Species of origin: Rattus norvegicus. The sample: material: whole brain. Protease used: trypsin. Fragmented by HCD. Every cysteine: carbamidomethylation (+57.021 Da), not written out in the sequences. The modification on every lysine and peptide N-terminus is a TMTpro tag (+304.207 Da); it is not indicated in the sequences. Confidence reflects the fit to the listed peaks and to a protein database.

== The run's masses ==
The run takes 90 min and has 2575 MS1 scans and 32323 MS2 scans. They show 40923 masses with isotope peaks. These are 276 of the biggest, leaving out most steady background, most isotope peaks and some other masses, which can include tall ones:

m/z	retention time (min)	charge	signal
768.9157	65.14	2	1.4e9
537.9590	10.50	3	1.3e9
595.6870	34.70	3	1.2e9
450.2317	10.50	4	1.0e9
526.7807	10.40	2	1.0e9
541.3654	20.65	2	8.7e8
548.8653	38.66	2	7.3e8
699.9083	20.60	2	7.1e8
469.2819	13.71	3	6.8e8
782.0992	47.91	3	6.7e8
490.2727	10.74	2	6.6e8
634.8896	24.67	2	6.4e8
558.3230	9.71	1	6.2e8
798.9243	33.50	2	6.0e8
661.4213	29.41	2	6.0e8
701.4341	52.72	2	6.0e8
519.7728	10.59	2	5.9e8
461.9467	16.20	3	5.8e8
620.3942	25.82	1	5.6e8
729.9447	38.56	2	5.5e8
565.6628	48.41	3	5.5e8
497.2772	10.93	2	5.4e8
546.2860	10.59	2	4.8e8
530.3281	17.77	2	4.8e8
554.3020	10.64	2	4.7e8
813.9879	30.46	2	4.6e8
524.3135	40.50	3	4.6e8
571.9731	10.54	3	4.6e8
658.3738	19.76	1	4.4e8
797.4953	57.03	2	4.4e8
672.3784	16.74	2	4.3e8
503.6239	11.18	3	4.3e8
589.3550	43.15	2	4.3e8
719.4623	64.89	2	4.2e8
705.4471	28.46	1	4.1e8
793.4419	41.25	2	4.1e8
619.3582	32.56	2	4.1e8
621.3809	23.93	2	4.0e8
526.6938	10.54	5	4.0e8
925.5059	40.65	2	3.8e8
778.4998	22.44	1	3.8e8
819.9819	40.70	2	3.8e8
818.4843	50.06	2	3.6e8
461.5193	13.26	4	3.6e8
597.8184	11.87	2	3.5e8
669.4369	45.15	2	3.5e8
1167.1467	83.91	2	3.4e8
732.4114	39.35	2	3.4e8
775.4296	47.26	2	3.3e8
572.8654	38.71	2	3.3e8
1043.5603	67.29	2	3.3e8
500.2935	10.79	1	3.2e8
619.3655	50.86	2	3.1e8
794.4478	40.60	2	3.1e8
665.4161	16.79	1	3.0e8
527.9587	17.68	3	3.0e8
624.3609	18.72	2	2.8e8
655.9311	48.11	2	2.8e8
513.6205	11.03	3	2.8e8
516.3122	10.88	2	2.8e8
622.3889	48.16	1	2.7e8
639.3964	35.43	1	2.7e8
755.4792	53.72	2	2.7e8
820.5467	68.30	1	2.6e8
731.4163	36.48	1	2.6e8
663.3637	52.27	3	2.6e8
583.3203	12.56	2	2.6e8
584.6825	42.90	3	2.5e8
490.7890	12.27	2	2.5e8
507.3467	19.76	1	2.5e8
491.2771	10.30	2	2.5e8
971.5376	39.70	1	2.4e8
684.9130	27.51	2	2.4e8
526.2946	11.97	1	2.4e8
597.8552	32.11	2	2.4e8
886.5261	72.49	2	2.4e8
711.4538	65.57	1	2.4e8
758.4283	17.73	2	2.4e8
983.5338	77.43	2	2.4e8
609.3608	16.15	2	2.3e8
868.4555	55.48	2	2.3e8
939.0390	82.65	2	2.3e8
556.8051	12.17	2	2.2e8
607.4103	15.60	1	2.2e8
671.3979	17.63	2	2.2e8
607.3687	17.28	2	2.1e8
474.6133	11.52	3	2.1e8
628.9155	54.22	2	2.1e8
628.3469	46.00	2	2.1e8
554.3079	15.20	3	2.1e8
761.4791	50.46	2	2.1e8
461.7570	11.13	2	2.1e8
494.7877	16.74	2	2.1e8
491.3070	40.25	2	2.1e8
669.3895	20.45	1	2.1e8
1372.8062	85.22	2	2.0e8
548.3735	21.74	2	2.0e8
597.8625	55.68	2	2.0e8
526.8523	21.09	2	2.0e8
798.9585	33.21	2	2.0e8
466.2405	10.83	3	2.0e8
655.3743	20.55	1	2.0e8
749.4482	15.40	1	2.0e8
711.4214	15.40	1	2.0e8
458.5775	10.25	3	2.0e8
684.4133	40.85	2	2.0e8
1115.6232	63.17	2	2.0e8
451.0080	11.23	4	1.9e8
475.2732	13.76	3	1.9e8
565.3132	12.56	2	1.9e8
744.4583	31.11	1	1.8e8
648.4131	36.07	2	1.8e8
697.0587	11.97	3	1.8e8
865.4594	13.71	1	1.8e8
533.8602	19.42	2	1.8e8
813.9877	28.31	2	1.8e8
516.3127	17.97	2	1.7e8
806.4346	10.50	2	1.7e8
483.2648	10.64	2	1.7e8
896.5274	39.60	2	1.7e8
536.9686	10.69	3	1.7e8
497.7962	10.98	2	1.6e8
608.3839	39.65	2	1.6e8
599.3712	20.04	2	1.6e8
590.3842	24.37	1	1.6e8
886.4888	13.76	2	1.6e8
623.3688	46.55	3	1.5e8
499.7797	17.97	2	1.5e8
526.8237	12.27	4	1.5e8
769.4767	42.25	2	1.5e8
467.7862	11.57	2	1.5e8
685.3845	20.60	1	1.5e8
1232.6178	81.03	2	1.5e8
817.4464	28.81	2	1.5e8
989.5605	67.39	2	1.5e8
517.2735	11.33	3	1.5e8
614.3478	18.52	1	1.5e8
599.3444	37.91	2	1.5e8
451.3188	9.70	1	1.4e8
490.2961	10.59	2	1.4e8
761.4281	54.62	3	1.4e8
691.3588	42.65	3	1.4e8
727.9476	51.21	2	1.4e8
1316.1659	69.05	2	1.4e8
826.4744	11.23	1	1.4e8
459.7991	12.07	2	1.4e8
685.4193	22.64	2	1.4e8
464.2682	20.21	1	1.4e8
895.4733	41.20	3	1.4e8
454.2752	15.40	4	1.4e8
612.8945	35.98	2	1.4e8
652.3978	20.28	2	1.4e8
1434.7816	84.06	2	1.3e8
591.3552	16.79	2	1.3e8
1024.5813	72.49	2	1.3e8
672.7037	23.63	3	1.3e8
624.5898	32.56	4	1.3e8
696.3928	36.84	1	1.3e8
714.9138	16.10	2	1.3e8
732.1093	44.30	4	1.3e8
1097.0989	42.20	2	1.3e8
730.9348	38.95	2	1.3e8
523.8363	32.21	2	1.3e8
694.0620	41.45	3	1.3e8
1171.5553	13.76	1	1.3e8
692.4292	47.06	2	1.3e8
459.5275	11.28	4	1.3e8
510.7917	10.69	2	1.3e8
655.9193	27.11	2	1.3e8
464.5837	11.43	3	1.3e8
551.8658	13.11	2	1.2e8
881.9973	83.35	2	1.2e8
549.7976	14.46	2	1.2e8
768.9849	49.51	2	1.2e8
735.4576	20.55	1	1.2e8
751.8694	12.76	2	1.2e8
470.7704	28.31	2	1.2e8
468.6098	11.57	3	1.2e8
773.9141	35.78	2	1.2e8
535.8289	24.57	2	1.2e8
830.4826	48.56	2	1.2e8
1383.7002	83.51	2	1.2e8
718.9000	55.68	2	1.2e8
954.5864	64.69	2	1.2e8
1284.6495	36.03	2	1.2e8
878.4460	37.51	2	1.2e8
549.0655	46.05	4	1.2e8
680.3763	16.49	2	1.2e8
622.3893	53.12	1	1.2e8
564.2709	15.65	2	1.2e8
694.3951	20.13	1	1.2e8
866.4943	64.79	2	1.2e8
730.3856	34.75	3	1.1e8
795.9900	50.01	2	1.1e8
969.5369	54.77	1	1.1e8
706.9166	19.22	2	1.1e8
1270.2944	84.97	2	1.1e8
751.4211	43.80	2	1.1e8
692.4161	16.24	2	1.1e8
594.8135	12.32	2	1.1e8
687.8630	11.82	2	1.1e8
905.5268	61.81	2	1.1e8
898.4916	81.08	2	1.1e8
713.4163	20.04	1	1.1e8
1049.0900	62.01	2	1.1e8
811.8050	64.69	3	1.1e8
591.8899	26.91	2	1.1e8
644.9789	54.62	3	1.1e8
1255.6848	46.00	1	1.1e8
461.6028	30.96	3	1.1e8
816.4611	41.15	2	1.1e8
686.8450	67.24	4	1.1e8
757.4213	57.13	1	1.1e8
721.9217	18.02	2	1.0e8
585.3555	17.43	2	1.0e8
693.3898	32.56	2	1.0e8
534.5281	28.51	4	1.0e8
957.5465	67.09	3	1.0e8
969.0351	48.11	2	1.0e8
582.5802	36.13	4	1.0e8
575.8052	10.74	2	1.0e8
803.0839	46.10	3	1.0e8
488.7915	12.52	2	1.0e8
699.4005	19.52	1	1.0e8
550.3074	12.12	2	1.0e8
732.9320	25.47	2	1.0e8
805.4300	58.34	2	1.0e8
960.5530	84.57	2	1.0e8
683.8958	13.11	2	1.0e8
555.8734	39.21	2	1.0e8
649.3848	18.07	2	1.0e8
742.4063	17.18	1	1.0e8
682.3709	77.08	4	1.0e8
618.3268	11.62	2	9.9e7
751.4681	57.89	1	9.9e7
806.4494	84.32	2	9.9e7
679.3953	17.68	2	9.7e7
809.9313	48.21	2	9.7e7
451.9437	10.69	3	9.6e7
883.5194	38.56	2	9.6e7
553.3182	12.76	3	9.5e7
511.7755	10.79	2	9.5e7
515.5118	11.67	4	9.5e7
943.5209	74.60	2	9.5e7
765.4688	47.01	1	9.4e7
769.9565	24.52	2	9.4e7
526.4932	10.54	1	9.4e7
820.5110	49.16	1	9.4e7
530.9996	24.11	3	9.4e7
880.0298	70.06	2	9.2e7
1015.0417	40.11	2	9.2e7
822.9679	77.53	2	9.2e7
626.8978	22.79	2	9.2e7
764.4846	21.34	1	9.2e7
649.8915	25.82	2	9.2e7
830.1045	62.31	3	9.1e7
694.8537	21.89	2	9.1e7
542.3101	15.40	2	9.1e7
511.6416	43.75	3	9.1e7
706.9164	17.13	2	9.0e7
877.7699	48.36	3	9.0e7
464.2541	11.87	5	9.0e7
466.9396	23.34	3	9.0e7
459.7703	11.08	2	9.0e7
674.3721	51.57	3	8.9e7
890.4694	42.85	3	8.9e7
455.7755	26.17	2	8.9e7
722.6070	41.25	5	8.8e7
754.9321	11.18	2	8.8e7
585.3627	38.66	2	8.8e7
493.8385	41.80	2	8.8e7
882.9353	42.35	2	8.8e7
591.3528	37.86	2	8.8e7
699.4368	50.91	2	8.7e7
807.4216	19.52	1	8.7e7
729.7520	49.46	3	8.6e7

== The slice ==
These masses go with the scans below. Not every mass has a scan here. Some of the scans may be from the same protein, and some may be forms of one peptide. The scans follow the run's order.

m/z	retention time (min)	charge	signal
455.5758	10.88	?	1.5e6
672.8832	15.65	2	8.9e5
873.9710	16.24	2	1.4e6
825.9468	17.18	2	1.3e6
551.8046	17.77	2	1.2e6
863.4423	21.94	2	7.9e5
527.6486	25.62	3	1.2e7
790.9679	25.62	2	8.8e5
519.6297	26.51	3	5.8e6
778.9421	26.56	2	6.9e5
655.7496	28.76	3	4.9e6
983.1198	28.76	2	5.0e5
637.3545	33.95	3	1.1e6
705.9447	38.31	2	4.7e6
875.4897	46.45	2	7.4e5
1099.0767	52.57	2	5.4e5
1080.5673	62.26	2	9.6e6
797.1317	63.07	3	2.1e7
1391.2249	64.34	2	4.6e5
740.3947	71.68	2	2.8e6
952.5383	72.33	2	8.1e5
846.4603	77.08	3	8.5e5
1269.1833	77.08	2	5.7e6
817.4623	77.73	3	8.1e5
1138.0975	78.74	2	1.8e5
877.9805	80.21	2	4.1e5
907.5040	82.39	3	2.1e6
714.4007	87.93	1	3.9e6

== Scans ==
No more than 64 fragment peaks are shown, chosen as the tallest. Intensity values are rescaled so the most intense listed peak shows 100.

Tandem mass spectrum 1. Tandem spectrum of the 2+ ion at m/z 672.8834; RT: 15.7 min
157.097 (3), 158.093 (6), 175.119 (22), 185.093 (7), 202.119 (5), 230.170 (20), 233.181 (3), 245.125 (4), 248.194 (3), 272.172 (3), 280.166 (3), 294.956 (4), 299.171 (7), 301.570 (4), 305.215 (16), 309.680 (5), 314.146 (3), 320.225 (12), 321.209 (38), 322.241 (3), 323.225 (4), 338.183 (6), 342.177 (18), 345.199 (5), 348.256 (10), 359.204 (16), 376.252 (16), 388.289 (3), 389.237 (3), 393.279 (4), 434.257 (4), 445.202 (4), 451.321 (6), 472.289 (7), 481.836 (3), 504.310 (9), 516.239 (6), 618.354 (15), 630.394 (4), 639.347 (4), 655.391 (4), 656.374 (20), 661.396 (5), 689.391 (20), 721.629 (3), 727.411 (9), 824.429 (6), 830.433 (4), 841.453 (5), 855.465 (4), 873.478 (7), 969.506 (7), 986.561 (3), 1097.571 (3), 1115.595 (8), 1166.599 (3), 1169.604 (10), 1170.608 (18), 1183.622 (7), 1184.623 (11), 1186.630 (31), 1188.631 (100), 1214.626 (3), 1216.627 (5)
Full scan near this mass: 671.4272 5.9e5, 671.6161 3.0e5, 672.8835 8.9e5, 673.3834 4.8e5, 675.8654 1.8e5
Possible sequences: {"AQNAPSLPSR": "confident, 99%"}
From: Paralemmin A kinase anchor protein (Pakap, A0A8I6A5A3)
Fragment matches: y1 at 175.119, y3 at 359.204, y4 at 472.289, y5++ at 280.166, y6 at 656.374, y7 at 727.411, y8 at 841.453, y9 at 969.506, b1 at 376.252, b2 at 504.310, b3 at 618.354, b4 at 689.391, b6 at 873.478, b7 at 986.561, y1-NH3 at 158.093, y2-NH3 at 245.125, y3-NH3 at 342.177, y6-NH3 at 639.347, y8-NH3 at 824.429, b6-H2O at 855.465, a1 at 348.256, a4 at 661.396, int QNA at 314.146, whole tag at 305.215

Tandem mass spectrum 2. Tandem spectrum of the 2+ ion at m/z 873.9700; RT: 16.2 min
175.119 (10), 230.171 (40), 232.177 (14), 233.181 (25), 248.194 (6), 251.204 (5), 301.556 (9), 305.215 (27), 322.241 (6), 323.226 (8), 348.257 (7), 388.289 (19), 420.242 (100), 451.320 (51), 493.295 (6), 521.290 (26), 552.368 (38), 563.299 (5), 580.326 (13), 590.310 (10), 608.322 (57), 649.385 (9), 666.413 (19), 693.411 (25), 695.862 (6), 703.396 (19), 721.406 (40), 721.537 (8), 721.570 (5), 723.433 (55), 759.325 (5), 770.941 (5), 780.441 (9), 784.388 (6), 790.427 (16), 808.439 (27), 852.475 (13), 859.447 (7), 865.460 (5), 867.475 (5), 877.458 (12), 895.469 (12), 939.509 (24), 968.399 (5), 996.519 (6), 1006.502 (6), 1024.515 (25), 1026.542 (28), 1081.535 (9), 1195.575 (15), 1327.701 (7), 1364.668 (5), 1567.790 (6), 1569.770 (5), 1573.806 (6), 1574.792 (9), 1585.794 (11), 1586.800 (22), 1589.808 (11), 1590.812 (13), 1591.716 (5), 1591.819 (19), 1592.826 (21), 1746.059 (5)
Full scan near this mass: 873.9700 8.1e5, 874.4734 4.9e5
Possible sequences: {"DTSLSSEGNTK": "confident, 99%"}
From: Transcription factor 20 (Tcf20, A0A8I5YBI4)
Fragment matches: y1 at 451.320, y2 at 552.368, y3 at 666.413, y4 at 723.433, y5 at 852.475, y6 at 939.509, y7 at 1026.542, y10 at 1327.701, b1 at 420.242, b2 at 521.290, b3 at 608.322, b4 at 721.406, b5 at 808.439, b6 at 895.469, b7 at 1024.515, b8 at 1081.535, b9 at 1195.575, y3-NH3 at 649.385, b3-H2O at 590.310, b4-H2O at 703.396, b5-H2O at 790.427, b6-H2O at 877.458, b7-H2O at 1006.502, a2 at 493.295, a3 at 580.326, a4 at 693.411, a5 at 780.441, a6 at 867.475, a7 at 996.519, p-NH3++ at 865.460, whole tag at 305.215

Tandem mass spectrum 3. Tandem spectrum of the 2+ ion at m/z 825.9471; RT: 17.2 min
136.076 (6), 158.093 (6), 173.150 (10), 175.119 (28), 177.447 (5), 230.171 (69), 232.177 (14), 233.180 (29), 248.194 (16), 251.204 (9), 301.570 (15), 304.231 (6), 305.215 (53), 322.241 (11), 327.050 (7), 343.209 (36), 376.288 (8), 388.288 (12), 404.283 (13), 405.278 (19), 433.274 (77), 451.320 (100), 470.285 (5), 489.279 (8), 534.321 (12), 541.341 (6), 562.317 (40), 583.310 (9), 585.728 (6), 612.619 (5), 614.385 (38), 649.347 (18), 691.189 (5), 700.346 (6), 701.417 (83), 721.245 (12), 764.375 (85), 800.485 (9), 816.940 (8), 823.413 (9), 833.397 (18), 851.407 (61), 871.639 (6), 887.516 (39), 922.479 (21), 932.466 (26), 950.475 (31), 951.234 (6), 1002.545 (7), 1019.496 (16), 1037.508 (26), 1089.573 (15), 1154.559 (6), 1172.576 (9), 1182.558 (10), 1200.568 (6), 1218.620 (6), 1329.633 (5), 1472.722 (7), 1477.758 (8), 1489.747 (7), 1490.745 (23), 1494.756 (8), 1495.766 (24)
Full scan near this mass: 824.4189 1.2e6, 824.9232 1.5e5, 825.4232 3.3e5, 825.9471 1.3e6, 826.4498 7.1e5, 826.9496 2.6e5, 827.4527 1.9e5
Possible sequences: {"QESDSVSYK": "confident, 99%"}
From: Testis expressed 2 (Tex2, G3V9L1)
Fragment matches: y1 at 451.320, y2 at 614.385, y3 at 701.417, y4 at 800.485, y5 at 887.516, y6 at 1002.545, y7 at 1089.573, y8 at 1218.620, b1 at 433.274, b2 at 562.317, b3 at 649.347, b4 at 764.375, b5 at 851.407, b6 at 950.475, b7 at 1037.508, b8 at 1200.568, b5-H2O at 833.397, b6-H2O at 932.466, b7-H2O at 1019.496, b8-H2O at 1182.558, a1 at 405.278, a2 at 534.321, a5 at 823.413, a6 at 922.479, a8 at 1172.576, p-H2O++ at 816.940, imm Y at 136.076, whole tag at 305.215

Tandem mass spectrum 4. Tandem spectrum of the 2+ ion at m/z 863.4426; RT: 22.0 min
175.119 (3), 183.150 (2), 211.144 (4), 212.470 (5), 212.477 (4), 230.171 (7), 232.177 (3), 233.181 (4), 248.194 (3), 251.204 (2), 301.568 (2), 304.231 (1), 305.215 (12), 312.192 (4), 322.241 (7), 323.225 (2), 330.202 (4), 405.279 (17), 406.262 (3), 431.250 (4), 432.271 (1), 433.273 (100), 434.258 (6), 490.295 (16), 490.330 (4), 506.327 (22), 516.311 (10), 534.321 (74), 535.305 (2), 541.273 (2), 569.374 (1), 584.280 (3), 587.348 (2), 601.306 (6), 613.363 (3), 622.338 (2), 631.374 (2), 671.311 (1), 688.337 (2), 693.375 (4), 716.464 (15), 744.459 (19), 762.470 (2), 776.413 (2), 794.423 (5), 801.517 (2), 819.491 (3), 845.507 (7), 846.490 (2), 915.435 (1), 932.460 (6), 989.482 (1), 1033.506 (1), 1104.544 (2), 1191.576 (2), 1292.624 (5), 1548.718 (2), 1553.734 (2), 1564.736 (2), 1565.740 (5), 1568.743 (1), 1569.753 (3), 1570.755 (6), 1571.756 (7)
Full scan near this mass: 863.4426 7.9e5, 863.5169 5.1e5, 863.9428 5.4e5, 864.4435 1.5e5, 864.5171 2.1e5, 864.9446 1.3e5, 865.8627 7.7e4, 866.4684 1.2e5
Possible sequences: {"ETSATPFSPGASNR": "fairly confident, 90%"}
From: Testis expressed 264 (Tex264, A6I2V0)
Fragment matches: y1 at 175.119, y6 at 601.306, y7 at 688.337, y9 at 932.460, y10 at 1033.506, y11 at 1104.544, y12 at 1191.576, y13 at 1292.624, b1 at 434.258, b2 at 535.305, b3 at 622.338, b4 at 693.375, b5 at 794.423, y6-NH3 at 584.280, y7-NH3 at 671.311, y9-NH3 at 915.435, b5-H2O at 776.413, a1 at 406.262, whole tag at 305.215

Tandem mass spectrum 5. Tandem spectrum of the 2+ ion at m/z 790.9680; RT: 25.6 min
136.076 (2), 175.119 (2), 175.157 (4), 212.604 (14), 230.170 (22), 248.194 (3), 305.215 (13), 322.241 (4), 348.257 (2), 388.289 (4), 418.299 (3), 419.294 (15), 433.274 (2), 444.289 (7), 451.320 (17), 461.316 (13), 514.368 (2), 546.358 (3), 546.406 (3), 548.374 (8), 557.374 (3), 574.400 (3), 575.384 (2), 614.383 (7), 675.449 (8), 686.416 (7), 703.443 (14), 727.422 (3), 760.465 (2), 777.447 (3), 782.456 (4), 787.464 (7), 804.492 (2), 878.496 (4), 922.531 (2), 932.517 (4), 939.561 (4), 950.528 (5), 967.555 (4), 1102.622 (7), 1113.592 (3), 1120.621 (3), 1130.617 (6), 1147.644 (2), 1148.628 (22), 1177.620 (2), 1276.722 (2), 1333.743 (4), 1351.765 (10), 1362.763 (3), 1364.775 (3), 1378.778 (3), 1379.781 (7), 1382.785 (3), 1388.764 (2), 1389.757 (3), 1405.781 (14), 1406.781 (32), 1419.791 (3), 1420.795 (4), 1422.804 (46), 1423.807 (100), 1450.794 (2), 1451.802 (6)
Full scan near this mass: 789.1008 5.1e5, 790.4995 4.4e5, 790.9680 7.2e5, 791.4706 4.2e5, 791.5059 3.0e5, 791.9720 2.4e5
Possible sequences: {"RLETYYK": "confident, 99%"}
From: Adenylate kinase isoenzyme 1 (Ak1, P39069)
Fragment matches: y1 at 451.320, y2 at 614.383, y3 at 777.447, y4 at 878.496, y6 at 1120.621, b1 at 461.316, b2 at 574.400, b3 at 703.443, b4 at 804.492, b5 at 967.555, b6 at 1130.617, b2-NH3 at 557.374, b3-NH3 at 686.416, b4-NH3 at 787.464, b5-NH3 at 950.528, b6-NH3 at 1113.592, a2 at 546.406, a3 at 675.449, a5 at 939.561, a6 at 1102.622, p-NH3++ at 782.456, imm Y at 136.076, whole tag at 305.215

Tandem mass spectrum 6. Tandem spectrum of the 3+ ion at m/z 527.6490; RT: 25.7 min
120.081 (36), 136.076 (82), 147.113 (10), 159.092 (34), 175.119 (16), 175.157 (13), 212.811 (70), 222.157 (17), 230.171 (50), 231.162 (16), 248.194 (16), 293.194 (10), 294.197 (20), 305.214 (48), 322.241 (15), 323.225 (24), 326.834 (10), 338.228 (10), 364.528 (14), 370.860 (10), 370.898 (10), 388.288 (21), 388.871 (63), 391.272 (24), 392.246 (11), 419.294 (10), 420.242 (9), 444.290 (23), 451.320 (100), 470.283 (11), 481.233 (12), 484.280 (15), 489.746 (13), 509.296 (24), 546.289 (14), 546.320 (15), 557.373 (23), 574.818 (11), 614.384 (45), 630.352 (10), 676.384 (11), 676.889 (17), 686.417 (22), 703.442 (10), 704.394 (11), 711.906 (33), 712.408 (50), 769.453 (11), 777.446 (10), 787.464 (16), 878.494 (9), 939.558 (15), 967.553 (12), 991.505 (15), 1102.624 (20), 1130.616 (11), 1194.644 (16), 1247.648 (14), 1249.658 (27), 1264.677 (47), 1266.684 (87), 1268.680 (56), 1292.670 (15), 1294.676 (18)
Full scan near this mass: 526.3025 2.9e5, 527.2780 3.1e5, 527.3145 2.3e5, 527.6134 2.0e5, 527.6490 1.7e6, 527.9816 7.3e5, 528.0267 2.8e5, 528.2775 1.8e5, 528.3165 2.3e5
Same neutral mass as scan 5, in a different charge state and at about the same time. The peaks in common include that scan's b3, b5, b6, y1, y2, y3 and y4.
Possible sequences: {"RLETYYK": "confident, 99%"}
From: Adenylate kinase isoenzyme 1 (Ak1, P39069)
Fragment matches: y1 at 451.320, y2 at 614.384, y3 at 777.446, y4 at 878.494, b1++ at 231.162, b3 at 703.442, b5 at 967.553, b5++ at 484.280, b6 at 1130.616, b2-NH3 at 557.373, b3-NH3 at 686.417, b4-NH3 at 787.464, a5 at 939.558, a6 at 1102.624, imm Y at 136.076, whole tag at 305.214

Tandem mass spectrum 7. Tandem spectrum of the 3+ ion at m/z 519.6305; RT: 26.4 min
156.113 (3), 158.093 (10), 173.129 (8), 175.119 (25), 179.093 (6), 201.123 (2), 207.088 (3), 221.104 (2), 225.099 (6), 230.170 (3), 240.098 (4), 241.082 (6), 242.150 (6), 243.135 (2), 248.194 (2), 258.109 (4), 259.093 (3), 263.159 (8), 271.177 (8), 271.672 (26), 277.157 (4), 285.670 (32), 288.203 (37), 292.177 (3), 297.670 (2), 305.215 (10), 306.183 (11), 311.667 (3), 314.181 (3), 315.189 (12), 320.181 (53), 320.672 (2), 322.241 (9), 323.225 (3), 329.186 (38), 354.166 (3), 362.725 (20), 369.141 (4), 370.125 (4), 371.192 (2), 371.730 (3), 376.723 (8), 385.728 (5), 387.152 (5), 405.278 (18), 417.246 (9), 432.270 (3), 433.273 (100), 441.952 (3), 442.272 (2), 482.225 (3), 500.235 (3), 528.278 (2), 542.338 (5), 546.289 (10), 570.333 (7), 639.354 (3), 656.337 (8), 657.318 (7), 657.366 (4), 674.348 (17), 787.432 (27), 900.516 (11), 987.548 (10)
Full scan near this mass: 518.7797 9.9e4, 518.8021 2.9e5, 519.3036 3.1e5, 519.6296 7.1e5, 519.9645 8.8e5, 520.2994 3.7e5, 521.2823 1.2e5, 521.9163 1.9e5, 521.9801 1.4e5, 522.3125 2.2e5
Possible sequences: {"QHSLLQEELR": "confident, 99%"}
From: Rho guanine nucleotide exchange factor 2 (Arhgef2, Q5FVC2)
Fragment matches: y1 at 175.119, y2 at 288.203, y3 at 417.246, y4 at 546.289, y5 at 674.348, y6 at 787.432, y7 at 900.516, y8 at 987.548, b1 at 433.273, b2 at 570.333, b2++ at 285.670, b3 at 657.366, b3++ at 329.186, b4++ at 385.728, b5++ at 442.272, y1-NH3 at 158.093, y2-NH3 at 271.177, y4-H2O at 528.278, y5-H2O at 656.337, y5-NH3 at 657.318, b2-NH3++ at 277.157, b3-H2O at 639.354, b3-H2O++ at 320.181, b3-NH3++ at 320.672, b4-H2O++ at 376.723, a1 at 405.278, a2 at 542.338, int SL-CO at 173.129, int SL at 201.123, int HS-H2O at 207.088, int HS at 225.099, int QE-H2O at 240.098, int EE-H2O at 241.082, int LQ at 242.150, int EL at 243.135, int QE at 258.109, int EE at 259.093, int QEE-H2O at 369.141, int LQE at 371.192, int QEE at 387.152, int LQEE at 500.235, whole tag at 305.215

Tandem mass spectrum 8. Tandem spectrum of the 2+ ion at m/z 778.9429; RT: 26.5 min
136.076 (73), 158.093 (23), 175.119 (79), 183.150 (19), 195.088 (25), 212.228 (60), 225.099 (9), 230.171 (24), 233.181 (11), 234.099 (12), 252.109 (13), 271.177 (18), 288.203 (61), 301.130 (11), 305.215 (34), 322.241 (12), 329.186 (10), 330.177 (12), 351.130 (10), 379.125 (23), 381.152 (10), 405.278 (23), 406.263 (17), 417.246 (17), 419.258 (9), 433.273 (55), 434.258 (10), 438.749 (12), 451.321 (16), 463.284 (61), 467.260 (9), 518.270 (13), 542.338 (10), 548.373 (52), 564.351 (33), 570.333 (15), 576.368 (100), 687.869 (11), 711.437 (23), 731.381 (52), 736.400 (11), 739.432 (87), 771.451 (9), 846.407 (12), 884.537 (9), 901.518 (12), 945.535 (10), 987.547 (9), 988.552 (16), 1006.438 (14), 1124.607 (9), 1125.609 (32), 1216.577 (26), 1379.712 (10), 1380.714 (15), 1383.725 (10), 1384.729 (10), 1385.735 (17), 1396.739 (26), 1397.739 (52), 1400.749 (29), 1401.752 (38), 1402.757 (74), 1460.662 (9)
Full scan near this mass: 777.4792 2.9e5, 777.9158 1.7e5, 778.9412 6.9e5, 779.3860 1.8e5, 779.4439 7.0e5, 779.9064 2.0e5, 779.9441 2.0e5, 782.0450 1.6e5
Same neutral mass as scan 7, in a different charge state and at about the same time. The peaks in common include that scan's b1, b2, y1, y2, y3 and y8.
Possible sequences: {"QHSLLQEELR": "confident, 99%"}
From: Rho guanine nucleotide exchange factor 2 (Arhgef2, Q5FVC2)
Fragment matches: y1 at 175.119, y2 at 288.203, y3 at 417.246, y8 at 987.547, y9 at 1124.607, b1 at 433.273, b2 at 570.333, y1-NH3 at 158.093, y2-NH3 at 271.177, a1 at 405.278, a2 at 542.338, whole tag at 305.215
Probably co-isolated: TGIYHGGEPLCDNVNTQR (3+, m/z 779.06): b2 at 463.284, y4 at 518.270, b3 at 576.368, y6 at 731.381, b4 at 739.432, y7 at 846.407, y8 at 1006.438, y10 at 1216.577

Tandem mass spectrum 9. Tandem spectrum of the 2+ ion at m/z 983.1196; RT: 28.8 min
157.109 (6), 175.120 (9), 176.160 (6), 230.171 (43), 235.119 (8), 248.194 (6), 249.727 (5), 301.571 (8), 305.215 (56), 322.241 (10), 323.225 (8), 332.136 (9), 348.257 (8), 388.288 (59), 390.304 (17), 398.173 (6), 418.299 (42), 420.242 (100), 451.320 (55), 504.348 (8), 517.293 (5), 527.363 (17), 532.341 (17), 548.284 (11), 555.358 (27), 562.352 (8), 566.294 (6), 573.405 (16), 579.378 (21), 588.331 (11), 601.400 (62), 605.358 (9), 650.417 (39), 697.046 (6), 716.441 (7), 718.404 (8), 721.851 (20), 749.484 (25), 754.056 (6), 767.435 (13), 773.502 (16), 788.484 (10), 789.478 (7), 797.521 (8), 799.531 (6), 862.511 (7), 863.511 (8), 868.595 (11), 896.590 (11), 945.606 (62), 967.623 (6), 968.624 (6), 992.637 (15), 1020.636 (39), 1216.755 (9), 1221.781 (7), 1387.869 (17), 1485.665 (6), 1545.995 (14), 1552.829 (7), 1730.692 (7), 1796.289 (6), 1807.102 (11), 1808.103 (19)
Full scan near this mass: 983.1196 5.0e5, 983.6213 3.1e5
Possible sequences: {"DPAKPVVAQK": "confident, 99%"}
From: RCG33529, isoform CRA_b (Cisd3, A6HIL4)
Fragment matches: y1 at 451.320, y2 at 579.378, y3 at 650.417, y4 at 749.484, y6 at 945.606, y9 at 1545.995, y9++ at 773.502, b1 at 420.242, b2 at 517.293, b3 at 588.331, b4 at 1020.636, b6 at 1216.755, y2-NH3 at 562.352, a4 at 992.637, int PAK at 601.400, int PAKPV at 797.521, int PAKPVV at 896.590, whole tag at 305.215

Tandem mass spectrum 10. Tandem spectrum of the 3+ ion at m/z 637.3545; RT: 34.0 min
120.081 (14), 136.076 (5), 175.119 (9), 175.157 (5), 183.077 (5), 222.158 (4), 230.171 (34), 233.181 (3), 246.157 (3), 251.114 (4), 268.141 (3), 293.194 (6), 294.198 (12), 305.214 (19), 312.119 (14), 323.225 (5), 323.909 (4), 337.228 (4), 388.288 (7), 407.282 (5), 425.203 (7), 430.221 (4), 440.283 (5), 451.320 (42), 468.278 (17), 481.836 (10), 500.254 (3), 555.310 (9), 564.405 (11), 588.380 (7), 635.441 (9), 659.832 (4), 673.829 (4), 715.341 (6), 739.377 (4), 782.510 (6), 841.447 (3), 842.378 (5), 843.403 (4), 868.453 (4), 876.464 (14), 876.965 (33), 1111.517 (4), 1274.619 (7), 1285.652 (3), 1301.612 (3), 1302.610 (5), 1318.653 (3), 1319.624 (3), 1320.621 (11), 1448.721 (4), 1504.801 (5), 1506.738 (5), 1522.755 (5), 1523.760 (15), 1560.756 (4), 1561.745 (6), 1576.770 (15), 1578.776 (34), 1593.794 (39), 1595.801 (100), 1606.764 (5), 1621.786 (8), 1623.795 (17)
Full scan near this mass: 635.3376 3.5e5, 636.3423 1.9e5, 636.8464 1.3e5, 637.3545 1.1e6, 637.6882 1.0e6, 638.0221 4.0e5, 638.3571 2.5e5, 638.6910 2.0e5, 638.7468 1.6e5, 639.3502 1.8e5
Possible sequences: {"YSCQREFALK": "confident, 99%"}
From: Citrate synthase, mitochondrial (Cs, Q8VHF5)
Fragment matches: y1 at 451.320, y2 at 564.405, y3 at 635.441, y4 at 782.510, b1 at 468.278, b2 at 555.310, b3 at 715.341, b4 at 843.403, b5++ at 500.254, b8++ at 673.829, b6-NH3 at 1111.517, a1 at 440.283, imm F at 120.081, imm Y at 136.076, whole tag at 305.214

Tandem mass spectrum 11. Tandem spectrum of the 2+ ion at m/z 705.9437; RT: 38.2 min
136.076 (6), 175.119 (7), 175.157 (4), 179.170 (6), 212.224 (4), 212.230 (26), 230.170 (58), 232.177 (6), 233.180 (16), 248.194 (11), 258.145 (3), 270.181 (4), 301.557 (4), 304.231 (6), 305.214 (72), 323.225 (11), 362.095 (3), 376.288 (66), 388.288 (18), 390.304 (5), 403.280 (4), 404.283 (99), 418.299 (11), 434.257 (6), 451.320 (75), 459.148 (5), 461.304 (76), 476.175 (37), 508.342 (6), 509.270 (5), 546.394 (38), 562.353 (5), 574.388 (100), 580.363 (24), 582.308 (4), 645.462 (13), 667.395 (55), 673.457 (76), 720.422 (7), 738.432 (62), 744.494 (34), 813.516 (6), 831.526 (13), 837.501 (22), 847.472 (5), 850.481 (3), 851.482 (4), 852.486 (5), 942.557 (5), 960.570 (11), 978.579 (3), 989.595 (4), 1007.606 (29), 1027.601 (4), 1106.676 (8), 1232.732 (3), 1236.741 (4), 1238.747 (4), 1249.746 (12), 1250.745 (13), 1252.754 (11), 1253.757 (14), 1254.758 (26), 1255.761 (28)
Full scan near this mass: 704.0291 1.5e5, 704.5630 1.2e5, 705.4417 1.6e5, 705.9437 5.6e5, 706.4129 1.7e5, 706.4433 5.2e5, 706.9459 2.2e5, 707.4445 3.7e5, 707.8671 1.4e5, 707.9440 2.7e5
Possible sequences: {"VGLVASEK": "confident, 99%"}
From: Glucosylceramidase (Gba1, B2RYC9)
Fragment matches: y1 at 451.320, y2 at 580.363, y3 at 667.395, y4 at 738.432, y5 at 837.501, y7 at 1007.606, b1 at 404.283, b2 at 461.304, b3 at 574.388, b4 at 673.457, b5 at 744.494, b6 at 831.526, b7 at 960.570, y2-H2O at 562.353, y4-H2O at 720.422, y7-H2O at 989.595, b6-H2O at 813.516, b7-H2O at 942.557, a1 at 376.288, a3 at 546.394, a4 at 645.462, int VAS at 258.145, int GLV at 270.181, whole tag at 305.214

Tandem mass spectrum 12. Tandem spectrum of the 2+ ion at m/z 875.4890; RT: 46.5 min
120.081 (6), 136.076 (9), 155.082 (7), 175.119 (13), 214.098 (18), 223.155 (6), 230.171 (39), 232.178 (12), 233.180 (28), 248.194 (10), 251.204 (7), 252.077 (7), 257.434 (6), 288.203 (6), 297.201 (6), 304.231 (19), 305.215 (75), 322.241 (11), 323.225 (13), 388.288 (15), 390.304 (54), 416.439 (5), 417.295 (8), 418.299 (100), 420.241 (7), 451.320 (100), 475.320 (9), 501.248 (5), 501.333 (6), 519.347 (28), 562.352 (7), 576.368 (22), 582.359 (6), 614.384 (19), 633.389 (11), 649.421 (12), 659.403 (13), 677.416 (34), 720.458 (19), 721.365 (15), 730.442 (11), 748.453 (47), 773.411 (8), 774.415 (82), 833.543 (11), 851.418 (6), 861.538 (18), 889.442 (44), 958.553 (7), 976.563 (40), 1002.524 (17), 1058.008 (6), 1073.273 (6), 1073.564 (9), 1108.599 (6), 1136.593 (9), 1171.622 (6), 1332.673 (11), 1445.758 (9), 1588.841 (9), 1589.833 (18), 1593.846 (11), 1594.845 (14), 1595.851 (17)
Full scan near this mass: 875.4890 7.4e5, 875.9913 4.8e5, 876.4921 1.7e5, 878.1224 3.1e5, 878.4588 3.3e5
Possible sequences: {"LTGTAIDCYK": "confident, 99%"}
From: Pre-mRNA-splicing factor 38B (Prpf38a, D3ZGL5)
Fragment matches: y1 at 451.320, y2 at 614.384, y3 at 774.415, y4 at 889.442, y5 at 1002.524, y6 at 1073.564, y9 at 1332.673, b1 at 418.299, b2 at 519.347, b3 at 576.368, b4 at 677.416, b5 at 748.453, b6 at 861.538, b7 at 976.563, b8 at 1136.593, b2-H2O at 501.333, b4-H2O at 659.403, b5-H2O at 730.442, b7-H2O at 958.553, a1 at 390.304, a4 at 649.421, a5 at 720.458, a6 at 833.543, a8 at 1108.599, imm Y at 136.076, whole tag at 305.215

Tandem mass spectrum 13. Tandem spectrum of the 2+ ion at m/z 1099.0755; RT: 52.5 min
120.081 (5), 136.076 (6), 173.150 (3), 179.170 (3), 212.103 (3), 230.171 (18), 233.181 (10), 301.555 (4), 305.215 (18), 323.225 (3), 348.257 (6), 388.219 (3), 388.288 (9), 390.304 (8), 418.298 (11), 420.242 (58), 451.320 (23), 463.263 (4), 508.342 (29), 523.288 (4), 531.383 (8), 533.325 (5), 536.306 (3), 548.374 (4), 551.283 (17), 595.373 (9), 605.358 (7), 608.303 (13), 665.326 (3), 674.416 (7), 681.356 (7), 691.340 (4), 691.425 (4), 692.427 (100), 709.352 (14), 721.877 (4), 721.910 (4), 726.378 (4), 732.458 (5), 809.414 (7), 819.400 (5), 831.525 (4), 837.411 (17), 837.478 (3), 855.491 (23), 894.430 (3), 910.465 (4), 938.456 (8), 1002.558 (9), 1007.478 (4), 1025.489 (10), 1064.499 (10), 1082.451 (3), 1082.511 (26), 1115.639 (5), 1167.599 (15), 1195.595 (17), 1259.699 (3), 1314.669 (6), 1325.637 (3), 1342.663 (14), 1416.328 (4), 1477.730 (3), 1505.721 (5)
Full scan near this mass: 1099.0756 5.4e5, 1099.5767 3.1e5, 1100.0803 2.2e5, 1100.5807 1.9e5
Possible sequences: {"DMGTQTSGLFYPSGK": "confident, 99%"}
From: Double zinc ribbon and ankyrin repeat-containing protein 1 (Dzank1, D4A039)
Fragment matches: y1 at 451.320, y2 at 508.342, y3 at 595.373, y4 at 692.427, y5 at 855.491, y6 at 1002.558, y7 at 1115.639, y9 at 1259.699, b1 at 420.242, b2 at 551.283, b3 at 608.303, b4 at 709.352, b5 at 837.411, b6 at 938.456, b7 at 1025.489, b8 at 1082.511, b9 at 1195.595, b10 at 1342.663, b11 at 1505.721, y4-H2O at 674.416, y5-H2O at 837.478, b4-H2O at 691.340, b5-H2O at 819.400, b7-H2O at 1007.478, b8-H2O at 1064.499, b10-NH3 at 1325.637, a2 at 523.288, a4 at 681.356, a5 at 809.414, a6 at 910.465, a9 at 1167.599, a10 at 1314.669, a11 at 1477.730, imm F at 120.081, imm Y at 136.076, whole tag at 305.215

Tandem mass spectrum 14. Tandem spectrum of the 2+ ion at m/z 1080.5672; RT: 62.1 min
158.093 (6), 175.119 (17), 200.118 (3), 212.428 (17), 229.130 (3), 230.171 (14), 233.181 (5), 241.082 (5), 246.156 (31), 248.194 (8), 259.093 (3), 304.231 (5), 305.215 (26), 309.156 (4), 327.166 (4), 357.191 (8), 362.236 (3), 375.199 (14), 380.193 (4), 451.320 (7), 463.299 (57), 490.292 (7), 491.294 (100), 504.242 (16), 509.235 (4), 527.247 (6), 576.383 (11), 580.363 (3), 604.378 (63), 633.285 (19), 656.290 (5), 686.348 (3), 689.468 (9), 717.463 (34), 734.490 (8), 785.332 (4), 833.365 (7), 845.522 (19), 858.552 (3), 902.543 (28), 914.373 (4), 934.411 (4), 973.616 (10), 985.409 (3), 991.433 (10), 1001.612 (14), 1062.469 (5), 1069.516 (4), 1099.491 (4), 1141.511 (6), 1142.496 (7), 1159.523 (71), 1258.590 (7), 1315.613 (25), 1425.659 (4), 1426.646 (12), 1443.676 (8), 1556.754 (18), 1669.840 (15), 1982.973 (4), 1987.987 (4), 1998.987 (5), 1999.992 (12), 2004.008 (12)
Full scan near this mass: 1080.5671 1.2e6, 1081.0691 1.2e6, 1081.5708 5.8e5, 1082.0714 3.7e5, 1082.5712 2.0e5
Possible sequences: {"WLLQGVPAGTAEEEEAR": "confident, 99%"}
From: Paralemmin A kinase anchor protein (Pakap, A0A8I6A5A3)
Fragment matches: y1 at 175.119, y2 at 246.156, y3 at 375.199, y4 at 504.242, y5 at 633.285, y7 at 833.365, y8 at 934.411, y9 at 991.433, y10 at 1062.469, y11 at 1159.523, y12 at 1258.590, y13 at 1315.613, y14 at 1443.676, y15 at 1556.754, y16 at 1669.840, b1 at 491.294, b2 at 604.378, b3 at 717.463, b4 at 845.522, b5 at 902.543, b6 at 1001.612, y1-NH3 at 158.093, y2-NH3 at 229.130, y3-H2O at 357.191, y11-H2O at 1141.511, y11-NH3 at 1142.496, y14-H2O at 1425.659, y14-NH3 at 1426.646, a1 at 463.299, a2 at 576.383, a3 at 689.468, a6 at 973.616, int EE-H2O at 241.082, int EE at 259.093, int PAGT at 327.166, int PAGTAE at 527.247, whole tag at 305.215

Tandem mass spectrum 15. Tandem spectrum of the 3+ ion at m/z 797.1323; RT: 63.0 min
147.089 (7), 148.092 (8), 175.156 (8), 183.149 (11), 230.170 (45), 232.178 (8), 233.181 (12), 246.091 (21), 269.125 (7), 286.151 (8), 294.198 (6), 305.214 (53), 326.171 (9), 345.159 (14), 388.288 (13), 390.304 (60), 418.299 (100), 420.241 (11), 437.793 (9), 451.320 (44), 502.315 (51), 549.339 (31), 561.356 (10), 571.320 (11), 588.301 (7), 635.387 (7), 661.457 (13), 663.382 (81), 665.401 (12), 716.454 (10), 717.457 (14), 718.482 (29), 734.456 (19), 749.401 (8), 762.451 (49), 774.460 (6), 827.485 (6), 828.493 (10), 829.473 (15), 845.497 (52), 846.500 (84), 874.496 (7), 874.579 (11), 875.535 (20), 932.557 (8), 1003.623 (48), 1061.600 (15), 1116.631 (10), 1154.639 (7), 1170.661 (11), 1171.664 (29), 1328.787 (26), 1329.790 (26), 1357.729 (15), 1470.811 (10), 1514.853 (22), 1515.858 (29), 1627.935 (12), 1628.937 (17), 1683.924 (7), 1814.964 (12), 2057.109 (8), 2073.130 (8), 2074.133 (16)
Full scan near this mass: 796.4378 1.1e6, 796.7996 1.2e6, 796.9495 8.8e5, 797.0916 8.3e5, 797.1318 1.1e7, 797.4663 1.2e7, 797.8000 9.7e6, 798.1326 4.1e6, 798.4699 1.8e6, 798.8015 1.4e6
Possible sequences: {"IMNVIGEPIDERGPIK": "confident, 99%"}
From: ATP synthase F(1) complex catalytic subunit beta, mitochondrial (Atp5f1b, P10719)
Fragment matches: y1 at 451.320, y3 at 661.457, y4 at 718.482, y5 at 874.579, y5++ at 437.793, y6 at 1003.623, y6++ at 502.315, y9 at 1328.787, y11 at 1514.853, y12 at 1627.935, b1 at 418.299, b2 at 549.339, b3 at 663.382, b4 at 762.451, b5 at 875.535, b6 at 932.557, b7 at 1061.600, a1 at 390.304, a3 at 635.387, a4 at 734.456, int MN at 246.091, int ER at 286.151, int PID at 326.171, int MNV at 345.159, whole tag at 305.214, y9 13C at 1329.790, y11 13C at 1515.858, y12 13C at 1628.937

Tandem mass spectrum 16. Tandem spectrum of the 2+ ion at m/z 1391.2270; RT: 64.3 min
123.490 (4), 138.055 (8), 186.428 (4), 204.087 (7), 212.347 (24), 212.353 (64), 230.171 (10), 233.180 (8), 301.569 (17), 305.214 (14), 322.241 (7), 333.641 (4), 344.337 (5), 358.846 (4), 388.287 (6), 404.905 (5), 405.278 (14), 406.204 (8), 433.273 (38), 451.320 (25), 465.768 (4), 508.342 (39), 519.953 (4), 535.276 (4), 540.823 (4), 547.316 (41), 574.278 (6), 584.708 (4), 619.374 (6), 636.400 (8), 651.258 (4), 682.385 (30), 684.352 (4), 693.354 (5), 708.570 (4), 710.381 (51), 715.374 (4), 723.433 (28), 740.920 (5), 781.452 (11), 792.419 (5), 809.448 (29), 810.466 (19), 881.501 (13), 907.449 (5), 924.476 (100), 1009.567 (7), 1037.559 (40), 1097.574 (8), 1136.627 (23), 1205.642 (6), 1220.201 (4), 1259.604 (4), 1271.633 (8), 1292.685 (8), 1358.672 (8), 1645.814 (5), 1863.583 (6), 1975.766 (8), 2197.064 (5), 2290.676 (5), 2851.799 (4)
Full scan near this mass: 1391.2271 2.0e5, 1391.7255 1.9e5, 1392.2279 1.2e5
Possible sequences: {"QNYVDLVSSLSSSSEASSQGK": "confident, 99%"}
From: Enoyl-CoA delta isomerase 2 (Eci2, Q5XIC0)
Fragment matches: y1 at 451.320, y2 at 508.342, y3 at 636.400, y4 at 723.433, y5 at 810.466, y6 at 881.501, y8 at 1097.574, y10 at 1271.633, y11 at 1358.672, y14 at 1645.814, b1 at 433.273, b2 at 547.316, b3 at 710.381, b4 at 809.448, b5 at 924.476, b6 at 1037.559, b7 at 1136.627, y3-NH3 at 619.374, b3-NH3 at 693.354, b4-NH3 at 792.419, b5-NH3 at 907.449, b8-H2O at 1205.642, b9-H2O at 1292.685, a1 at 405.278, a3 at 682.385, a4 at 781.452, a6 at 1009.567, whole tag at 305.214

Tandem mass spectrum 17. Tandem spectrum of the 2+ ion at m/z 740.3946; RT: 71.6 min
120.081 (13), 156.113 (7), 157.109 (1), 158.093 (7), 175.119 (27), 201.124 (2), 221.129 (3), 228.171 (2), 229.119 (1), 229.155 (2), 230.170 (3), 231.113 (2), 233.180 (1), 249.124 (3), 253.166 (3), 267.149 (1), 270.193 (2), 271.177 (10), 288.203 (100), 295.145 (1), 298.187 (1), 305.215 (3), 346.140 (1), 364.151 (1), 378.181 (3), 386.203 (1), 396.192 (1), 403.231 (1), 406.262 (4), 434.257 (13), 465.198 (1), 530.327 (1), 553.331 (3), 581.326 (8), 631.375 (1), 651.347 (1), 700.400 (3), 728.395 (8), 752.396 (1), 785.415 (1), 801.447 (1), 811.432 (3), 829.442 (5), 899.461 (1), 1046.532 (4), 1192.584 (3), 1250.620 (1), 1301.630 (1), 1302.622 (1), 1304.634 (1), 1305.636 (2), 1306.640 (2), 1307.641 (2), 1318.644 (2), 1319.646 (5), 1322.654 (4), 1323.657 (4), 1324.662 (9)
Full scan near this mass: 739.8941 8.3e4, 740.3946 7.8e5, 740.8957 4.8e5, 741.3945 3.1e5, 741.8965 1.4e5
Possible sequences: {"EFFTFTDLR": "confident, 99%"}
From: Netrin G2 (Ntng2, A0A8I5ZVI0)
Fragment matches: y1 at 175.119, y2 at 288.203, y3 at 403.231, y5 at 651.347, y6 at 752.396, y7 at 899.461, y8 at 1046.532, b1 at 434.257, b2 at 581.326, b3 at 728.395, b4 at 829.442, b7 at 1192.584, y1-H2O at 157.109, y1-NH3 at 158.093, y2-H2O at 270.193, y2-NH3 at 271.177, y3-NH3 at 386.203, b4-H2O at 811.432, a1 at 406.262, a2 at 553.331, a3 at 700.400, a4 at 801.447, int DL-CO at 201.124, int FT-CO at 221.129, int DL at 229.119, int FT-H2O at 231.113, int FT at 249.124, int FF-CO at 267.149, int FF at 295.145, int FTD-H2O at 346.140, int FTD at 364.151, int FFT-H2O at 378.181, int FFT at 396.192, int TFTD at 465.198, imm F at 120.081, whole tag at 305.215

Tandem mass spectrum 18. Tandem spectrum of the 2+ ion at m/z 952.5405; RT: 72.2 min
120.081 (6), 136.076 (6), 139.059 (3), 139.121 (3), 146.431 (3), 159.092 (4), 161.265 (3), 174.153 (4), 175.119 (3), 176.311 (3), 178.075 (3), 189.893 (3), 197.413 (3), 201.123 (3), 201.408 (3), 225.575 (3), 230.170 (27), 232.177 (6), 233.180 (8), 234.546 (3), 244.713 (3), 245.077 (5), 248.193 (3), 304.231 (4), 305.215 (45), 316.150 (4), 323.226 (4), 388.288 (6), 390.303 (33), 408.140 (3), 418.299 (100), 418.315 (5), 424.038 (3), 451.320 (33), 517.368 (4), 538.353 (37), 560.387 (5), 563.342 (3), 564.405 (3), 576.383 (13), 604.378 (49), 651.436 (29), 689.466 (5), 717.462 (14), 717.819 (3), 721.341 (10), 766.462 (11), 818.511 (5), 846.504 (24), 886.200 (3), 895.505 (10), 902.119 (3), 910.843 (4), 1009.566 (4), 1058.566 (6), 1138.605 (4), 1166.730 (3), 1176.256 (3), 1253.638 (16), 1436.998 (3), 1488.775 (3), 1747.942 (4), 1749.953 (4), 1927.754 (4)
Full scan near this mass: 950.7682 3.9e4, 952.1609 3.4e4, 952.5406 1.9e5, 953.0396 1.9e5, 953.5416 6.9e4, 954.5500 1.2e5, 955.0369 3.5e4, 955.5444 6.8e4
Possible sequences: {"LWLEYEDISK": "confident, 99%"}
From: RCG46046 (Astn1, A6ID38)
Fragment matches: y1 at 451.320, y2 at 538.353, y3 at 651.436, y4 at 766.462, y5 at 895.505, y6 at 1058.566, b1 at 418.299, b2 at 604.378, b3 at 717.462, b4 at 846.504, b5 at 1009.566, b6 at 1138.605, b7 at 1253.638, a1 at 390.303, a2 at 576.383, a3 at 689.466, a4 at 818.511, int IS at 201.123, int ED at 245.077, int DIS at 316.150, int YED at 408.140, imm Y at 136.076, imm W at 159.092, whole tag at 305.215

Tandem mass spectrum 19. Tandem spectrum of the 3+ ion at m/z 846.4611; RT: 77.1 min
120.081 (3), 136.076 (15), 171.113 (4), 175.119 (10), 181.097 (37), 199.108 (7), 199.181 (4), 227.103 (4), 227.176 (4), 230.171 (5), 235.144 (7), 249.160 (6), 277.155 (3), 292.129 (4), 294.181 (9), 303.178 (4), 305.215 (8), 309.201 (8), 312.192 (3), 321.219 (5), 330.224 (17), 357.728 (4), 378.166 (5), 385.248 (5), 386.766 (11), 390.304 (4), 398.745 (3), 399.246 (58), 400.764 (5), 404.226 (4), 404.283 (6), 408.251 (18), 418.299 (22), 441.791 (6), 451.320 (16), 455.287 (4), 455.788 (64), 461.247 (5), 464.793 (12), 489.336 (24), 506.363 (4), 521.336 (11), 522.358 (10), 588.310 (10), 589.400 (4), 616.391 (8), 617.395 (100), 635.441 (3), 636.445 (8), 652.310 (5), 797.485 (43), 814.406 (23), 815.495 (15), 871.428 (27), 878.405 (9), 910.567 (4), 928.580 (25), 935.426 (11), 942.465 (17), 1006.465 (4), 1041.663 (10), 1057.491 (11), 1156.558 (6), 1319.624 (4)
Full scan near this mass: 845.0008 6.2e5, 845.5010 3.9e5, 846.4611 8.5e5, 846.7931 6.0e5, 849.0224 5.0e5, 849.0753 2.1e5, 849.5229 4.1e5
Possible sequences: {"IAQPTLLLYVDAGPETM[+15.9949]TQR": "confident, 99%"}
From: Adenylate kinase isoenzyme 1 (Ak1, P39069)
Fragment matches: y1 at 175.119, y2 at 303.178, y3 at 404.226, y5 at 652.310, y7 at 878.405, y8 at 935.426, y9 at 1006.465, b1 at 418.299, b2 at 489.336, b3 at 617.395, b5 at 815.495, b6 at 928.580, b7 at 1041.663, y5-CH4SO at 588.310, y7-CH4SO at 814.406, y8-CH4SO at 871.428, y9-CH4SO at 942.465, y10-CH4SO at 1057.491, y11-CH4SO at 1156.558, y12-CH4SO at 1319.624, b5-H2O at 797.485, b6-H2O at 910.567, a1 at 390.304, a3 at 589.400, int PTL-H2O at 294.181, int PTL at 312.192, int YVD at 378.166, imm Y at 136.076, whole tag at 305.215

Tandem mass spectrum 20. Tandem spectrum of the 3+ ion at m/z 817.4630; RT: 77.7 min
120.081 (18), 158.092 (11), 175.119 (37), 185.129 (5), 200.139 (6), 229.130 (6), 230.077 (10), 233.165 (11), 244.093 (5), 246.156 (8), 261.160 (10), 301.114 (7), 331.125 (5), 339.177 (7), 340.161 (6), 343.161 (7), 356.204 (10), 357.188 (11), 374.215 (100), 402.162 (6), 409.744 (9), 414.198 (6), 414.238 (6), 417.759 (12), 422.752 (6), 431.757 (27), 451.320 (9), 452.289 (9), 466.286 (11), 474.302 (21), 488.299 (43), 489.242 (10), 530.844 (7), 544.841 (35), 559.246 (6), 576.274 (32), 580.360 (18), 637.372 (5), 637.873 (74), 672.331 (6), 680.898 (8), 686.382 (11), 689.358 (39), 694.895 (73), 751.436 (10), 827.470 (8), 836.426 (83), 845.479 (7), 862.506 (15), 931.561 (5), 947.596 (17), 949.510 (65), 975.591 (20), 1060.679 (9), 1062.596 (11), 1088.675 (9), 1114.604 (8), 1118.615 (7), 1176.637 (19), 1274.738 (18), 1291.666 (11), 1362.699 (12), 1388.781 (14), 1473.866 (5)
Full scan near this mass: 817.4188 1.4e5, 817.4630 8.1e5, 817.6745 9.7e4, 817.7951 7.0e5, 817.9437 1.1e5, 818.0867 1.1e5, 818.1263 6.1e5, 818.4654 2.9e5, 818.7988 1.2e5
Possible sequences: {"RQATTIIADNIIFLSDQAR": "confident, 99%"}
From: Single-stranded DNA-binding protein, mitochondrial (Ssbp1, P28042)
Fragment matches: y1 at 175.119, y2 at 246.156, y3 at 374.215, y4 at 489.242, y5 at 576.274, y6 at 689.358, y7 at 836.426, y8 at 949.510, y9 at 1062.596, y10 at 1176.637, y11 at 1291.666, y12 at 1362.699, b5 at 862.506, b5++ at 431.757, b6 at 975.591, b6++ at 488.299, b7 at 1088.675, b7++ at 544.841, b8++ at 580.360, b9 at 1274.738, b9++ at 637.873, b10 at 1388.781, b10++ at 694.895, b11++ at 751.436, y1-NH3 at 158.092, y2-NH3 at 229.130, y3-H2O at 356.204, y3-NH3 at 357.188, y5-NH3 at 559.246, y6-NH3 at 672.331, b5-NH3 at 845.479, b5-H2O++ at 422.752, b10-NH3++ at 686.382, a6 at 947.596, a7 at 1060.679, int IA at 185.129, int DN at 230.077, int IF-CO at 233.165, int DQ at 244.093, int IF at 261.160, int ADN at 301.114, int SDQ at 331.125, int DNI at 343.161, int SDQA at 402.162, int IADN at 414.198, imm F at 120.081

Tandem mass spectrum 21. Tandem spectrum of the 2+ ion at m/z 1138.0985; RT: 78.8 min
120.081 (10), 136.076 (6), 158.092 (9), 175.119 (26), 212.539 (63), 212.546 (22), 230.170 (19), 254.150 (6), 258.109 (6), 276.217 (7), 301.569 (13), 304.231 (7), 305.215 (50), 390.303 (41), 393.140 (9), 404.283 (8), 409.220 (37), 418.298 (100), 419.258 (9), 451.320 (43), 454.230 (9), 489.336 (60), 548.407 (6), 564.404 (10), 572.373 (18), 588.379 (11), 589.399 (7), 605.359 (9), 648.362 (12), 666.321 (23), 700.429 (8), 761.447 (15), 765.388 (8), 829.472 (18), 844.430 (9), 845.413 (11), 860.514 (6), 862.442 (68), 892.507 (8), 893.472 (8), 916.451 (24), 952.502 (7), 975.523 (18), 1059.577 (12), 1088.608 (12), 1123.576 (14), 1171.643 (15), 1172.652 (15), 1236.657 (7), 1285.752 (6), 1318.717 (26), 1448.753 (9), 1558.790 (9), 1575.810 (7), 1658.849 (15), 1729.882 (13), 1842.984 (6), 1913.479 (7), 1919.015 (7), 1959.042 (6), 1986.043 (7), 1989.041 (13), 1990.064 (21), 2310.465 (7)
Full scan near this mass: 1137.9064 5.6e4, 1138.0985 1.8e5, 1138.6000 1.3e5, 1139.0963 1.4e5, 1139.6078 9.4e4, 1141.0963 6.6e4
Possible sequences: {"LAM[+15.9949]QEFM[+15.9949]ILPVGAESFR": "confident, 99%"}
From: Gamma-enolase (Eno2, P07323)
Fragment matches: y1 at 175.119, y3 at 409.220, y6 at 666.321, y7 at 765.388, y8 at 862.442, y9 at 975.523, y10 at 1088.608, b1 at 418.298, b2 at 489.336, b5 at 893.472, y1-NH3 at 158.092, y8-H2O at 844.430, y8-NH3 at 845.413, y11-CH4SO at 1171.643, y12-CH4SO at 1318.717, y14-CH4SO at 1575.810, b3-CH4SO at 572.373, b4-CH4SO at 700.429, b5-CH4SO at 829.472, b7-CH4SO at 1123.576, b8-CH4SO at 1236.657, a1 at 390.303, int PVG at 254.150, int QE at 258.109, int PVGAE at 454.230, imm F at 120.081, whole tag at 305.215, y11-CH4SO 13C at 1172.652

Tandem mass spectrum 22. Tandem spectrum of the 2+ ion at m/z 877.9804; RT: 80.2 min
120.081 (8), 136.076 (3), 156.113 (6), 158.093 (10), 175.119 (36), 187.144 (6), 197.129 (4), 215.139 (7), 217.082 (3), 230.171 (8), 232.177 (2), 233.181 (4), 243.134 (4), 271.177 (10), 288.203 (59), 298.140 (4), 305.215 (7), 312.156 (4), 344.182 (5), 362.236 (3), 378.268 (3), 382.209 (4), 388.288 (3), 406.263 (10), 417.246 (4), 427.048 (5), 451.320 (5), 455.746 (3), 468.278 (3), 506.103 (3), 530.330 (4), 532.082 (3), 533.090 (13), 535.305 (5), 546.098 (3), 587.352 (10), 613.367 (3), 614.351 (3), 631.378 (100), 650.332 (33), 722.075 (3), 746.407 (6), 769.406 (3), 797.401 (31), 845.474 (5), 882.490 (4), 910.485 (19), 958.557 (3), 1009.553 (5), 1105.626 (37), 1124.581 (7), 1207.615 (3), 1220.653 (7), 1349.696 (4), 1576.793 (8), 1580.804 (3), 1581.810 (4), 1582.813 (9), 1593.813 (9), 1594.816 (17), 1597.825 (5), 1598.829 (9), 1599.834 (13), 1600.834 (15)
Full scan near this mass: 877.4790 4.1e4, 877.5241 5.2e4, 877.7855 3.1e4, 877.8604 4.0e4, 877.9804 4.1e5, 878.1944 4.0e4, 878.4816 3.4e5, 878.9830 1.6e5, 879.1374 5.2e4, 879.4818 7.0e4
Possible sequences: {"TEDFIVDTLELR": "confident, 99%"}
From: Exosome complex component 10 (Exosc10, D4A1X2)
Fragment matches: y1 at 175.119, y2 at 288.203, y3 at 417.246, y4 at 530.330, y5 at 631.378, y6 at 746.407, y7 at 845.474, y8 at 958.557, y9 at 1105.626, y10 at 1220.653, y11 at 1349.696, b1 at 406.263, b2 at 535.305, b3 at 650.332, b4 at 797.401, b5 at 910.485, b6 at 1009.553, b7 at 1124.581, y1-NH3 at 158.093, y2-NH3 at 271.177, y5-H2O at 613.367, y5-NH3 at 614.351, b8-H2O at 1207.615, a1 at 378.268, a4 at 769.406, a5 at 882.490, int TL-CO at 187.144, int TL-H2O at 197.129, int TL at 215.139, int DT at 217.082, int LE at 243.134, int TLE at 344.182, imm F at 120.081, whole tag at 305.215

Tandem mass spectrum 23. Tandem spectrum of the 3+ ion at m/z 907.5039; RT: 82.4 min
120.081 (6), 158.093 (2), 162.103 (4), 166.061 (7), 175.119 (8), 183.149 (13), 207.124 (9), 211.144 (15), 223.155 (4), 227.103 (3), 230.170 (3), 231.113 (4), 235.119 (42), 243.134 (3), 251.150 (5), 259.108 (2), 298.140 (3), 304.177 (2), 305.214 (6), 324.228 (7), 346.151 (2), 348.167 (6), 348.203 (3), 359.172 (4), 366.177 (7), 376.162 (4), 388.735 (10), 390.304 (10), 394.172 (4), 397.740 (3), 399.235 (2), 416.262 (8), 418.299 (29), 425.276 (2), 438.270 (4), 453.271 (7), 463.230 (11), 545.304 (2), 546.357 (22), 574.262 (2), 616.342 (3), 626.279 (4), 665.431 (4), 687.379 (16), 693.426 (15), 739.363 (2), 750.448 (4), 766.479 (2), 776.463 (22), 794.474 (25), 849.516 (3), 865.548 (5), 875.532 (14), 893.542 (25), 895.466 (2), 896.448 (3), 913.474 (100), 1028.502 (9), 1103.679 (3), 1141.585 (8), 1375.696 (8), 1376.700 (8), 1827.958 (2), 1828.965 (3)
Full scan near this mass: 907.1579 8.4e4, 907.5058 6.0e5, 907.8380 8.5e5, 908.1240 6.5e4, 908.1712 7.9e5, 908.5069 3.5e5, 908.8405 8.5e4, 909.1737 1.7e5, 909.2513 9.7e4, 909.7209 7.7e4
Possible sequences: {"IQFTVPLLEPHLDPEAAEQIR": "confident, 99%"}
From: Protein phosphatase 1 regulatory subunit 1A (Ppp1r1a, P19103)
Fragment matches: y1 at 175.119, y3 at 416.262, y4 at 545.304, y5 at 616.342, y6 at 687.379, y8 at 913.474, y9 at 1028.502, y10 at 1141.585, y12 at 1375.696, y16 at 1827.958, b1 at 418.299, b2 at 546.357, b3 at 693.426, b4 at 794.474, b5 at 893.542, b7 at 1103.679, y1-NH3 at 158.093, y3-NH3 at 399.235, y8-H2O at 895.466, y8-NH3 at 896.448, b4-H2O at 776.463, b5-H2O at 875.532, a1 at 390.304, a3 at 665.431, a4 at 766.479, a5 at 865.548, int PL-CO at 183.149, int PH-CO at 207.124, int PL at 211.144, int HL-CO at 223.155, int EP at 227.103, int PH at 235.119, int LE at 243.134, int HL at 251.150, int PEA at 298.140, int PLL at 324.228, int PHL at 348.203, int HLD at 366.177, int PLLE at 453.271, int PHLD at 463.230, int PEAAEQ at 626.279, imm F at 120.081, whole tag at 305.214, y12 13C at 1376.700, y16 13C at 1828.965

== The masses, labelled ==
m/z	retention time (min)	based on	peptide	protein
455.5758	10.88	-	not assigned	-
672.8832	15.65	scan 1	AQNAPSLPSR	Pakap
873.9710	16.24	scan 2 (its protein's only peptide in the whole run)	DTSLSSEGNTK	Tcf20 (rests on one peptide)
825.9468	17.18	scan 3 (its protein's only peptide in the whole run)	QESDSVSYK	Tex2 (rests on one peptide)
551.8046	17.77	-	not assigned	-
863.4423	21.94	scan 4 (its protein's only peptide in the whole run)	ETSATPFSPGASNR	Tex264 (rests on one peptide)
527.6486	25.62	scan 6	RLETYYK	Ak1
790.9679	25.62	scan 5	RLETYYK	Ak1
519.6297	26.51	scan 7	QHSLLQEELR	Arhgef2
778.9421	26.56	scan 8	QHSLLQEELR	Arhgef2
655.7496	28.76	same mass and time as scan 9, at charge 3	DPAKPVVAQK	Cisd3
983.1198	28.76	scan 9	DPAKPVVAQK	Cisd3
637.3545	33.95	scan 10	YSCQREFALK	Cs
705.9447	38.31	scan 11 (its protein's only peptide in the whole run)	VGLVASEK	Gba1 (rests on one peptide)
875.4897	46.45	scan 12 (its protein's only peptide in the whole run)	LTGTAIDCYK	Prpf38a (rests on one peptide)
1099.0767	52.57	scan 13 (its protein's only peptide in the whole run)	DMGTQTSGLFYPSGK	Dzank1 (rests on one peptide)
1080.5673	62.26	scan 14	WLLQGVPAGTAEEEEAR	Pakap
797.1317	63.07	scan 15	IMNVIGEPIDERGPIK	Atp5f1b
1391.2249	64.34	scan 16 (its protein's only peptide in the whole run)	QNYVDLVSSLSSSSEASSQGK	Eci2 (rests on one peptide)
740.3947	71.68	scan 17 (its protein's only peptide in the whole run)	EFFTFTDLR	Ntng2 (rests on one peptide)
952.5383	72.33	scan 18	LWLEYEDISK	Astn1
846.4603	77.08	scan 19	IAQPTLLLYVDAGPETM[+15.9949]TQR	Ak1
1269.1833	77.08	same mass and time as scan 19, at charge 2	IAQPTLLLYVDAGPETM[+15.9949]TQR	Ak1
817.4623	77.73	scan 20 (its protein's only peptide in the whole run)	RQATTIIADNIIFLSDQAR	Ssbp1 (rests on one peptide)
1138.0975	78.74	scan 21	LAM[+15.9949]QEFM[+15.9949]ILPVGAESFR	Eno2
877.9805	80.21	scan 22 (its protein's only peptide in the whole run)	TEDFIVDTLELR	Exosc10 (rests on one peptide)
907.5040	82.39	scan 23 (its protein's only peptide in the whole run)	IQFTVPLLEPHLDPEAAEQIR	Ppp1r1a (rests on one peptide)
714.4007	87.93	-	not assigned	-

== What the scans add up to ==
- Scans 1 and 14: 2 peptides of Paralemmin A kinase anchor protein (Pakap, A0A8I6A5A3). These scans cover residues 52-68 and 1190-1199 of its 1299 residues.
- Scans 5, 6 and 19: 2 peptides of Adenylate kinase isoenzyme 1 (Ak1, P39069). These scans cover residues 109-128 and 149-155 of its 194 residues.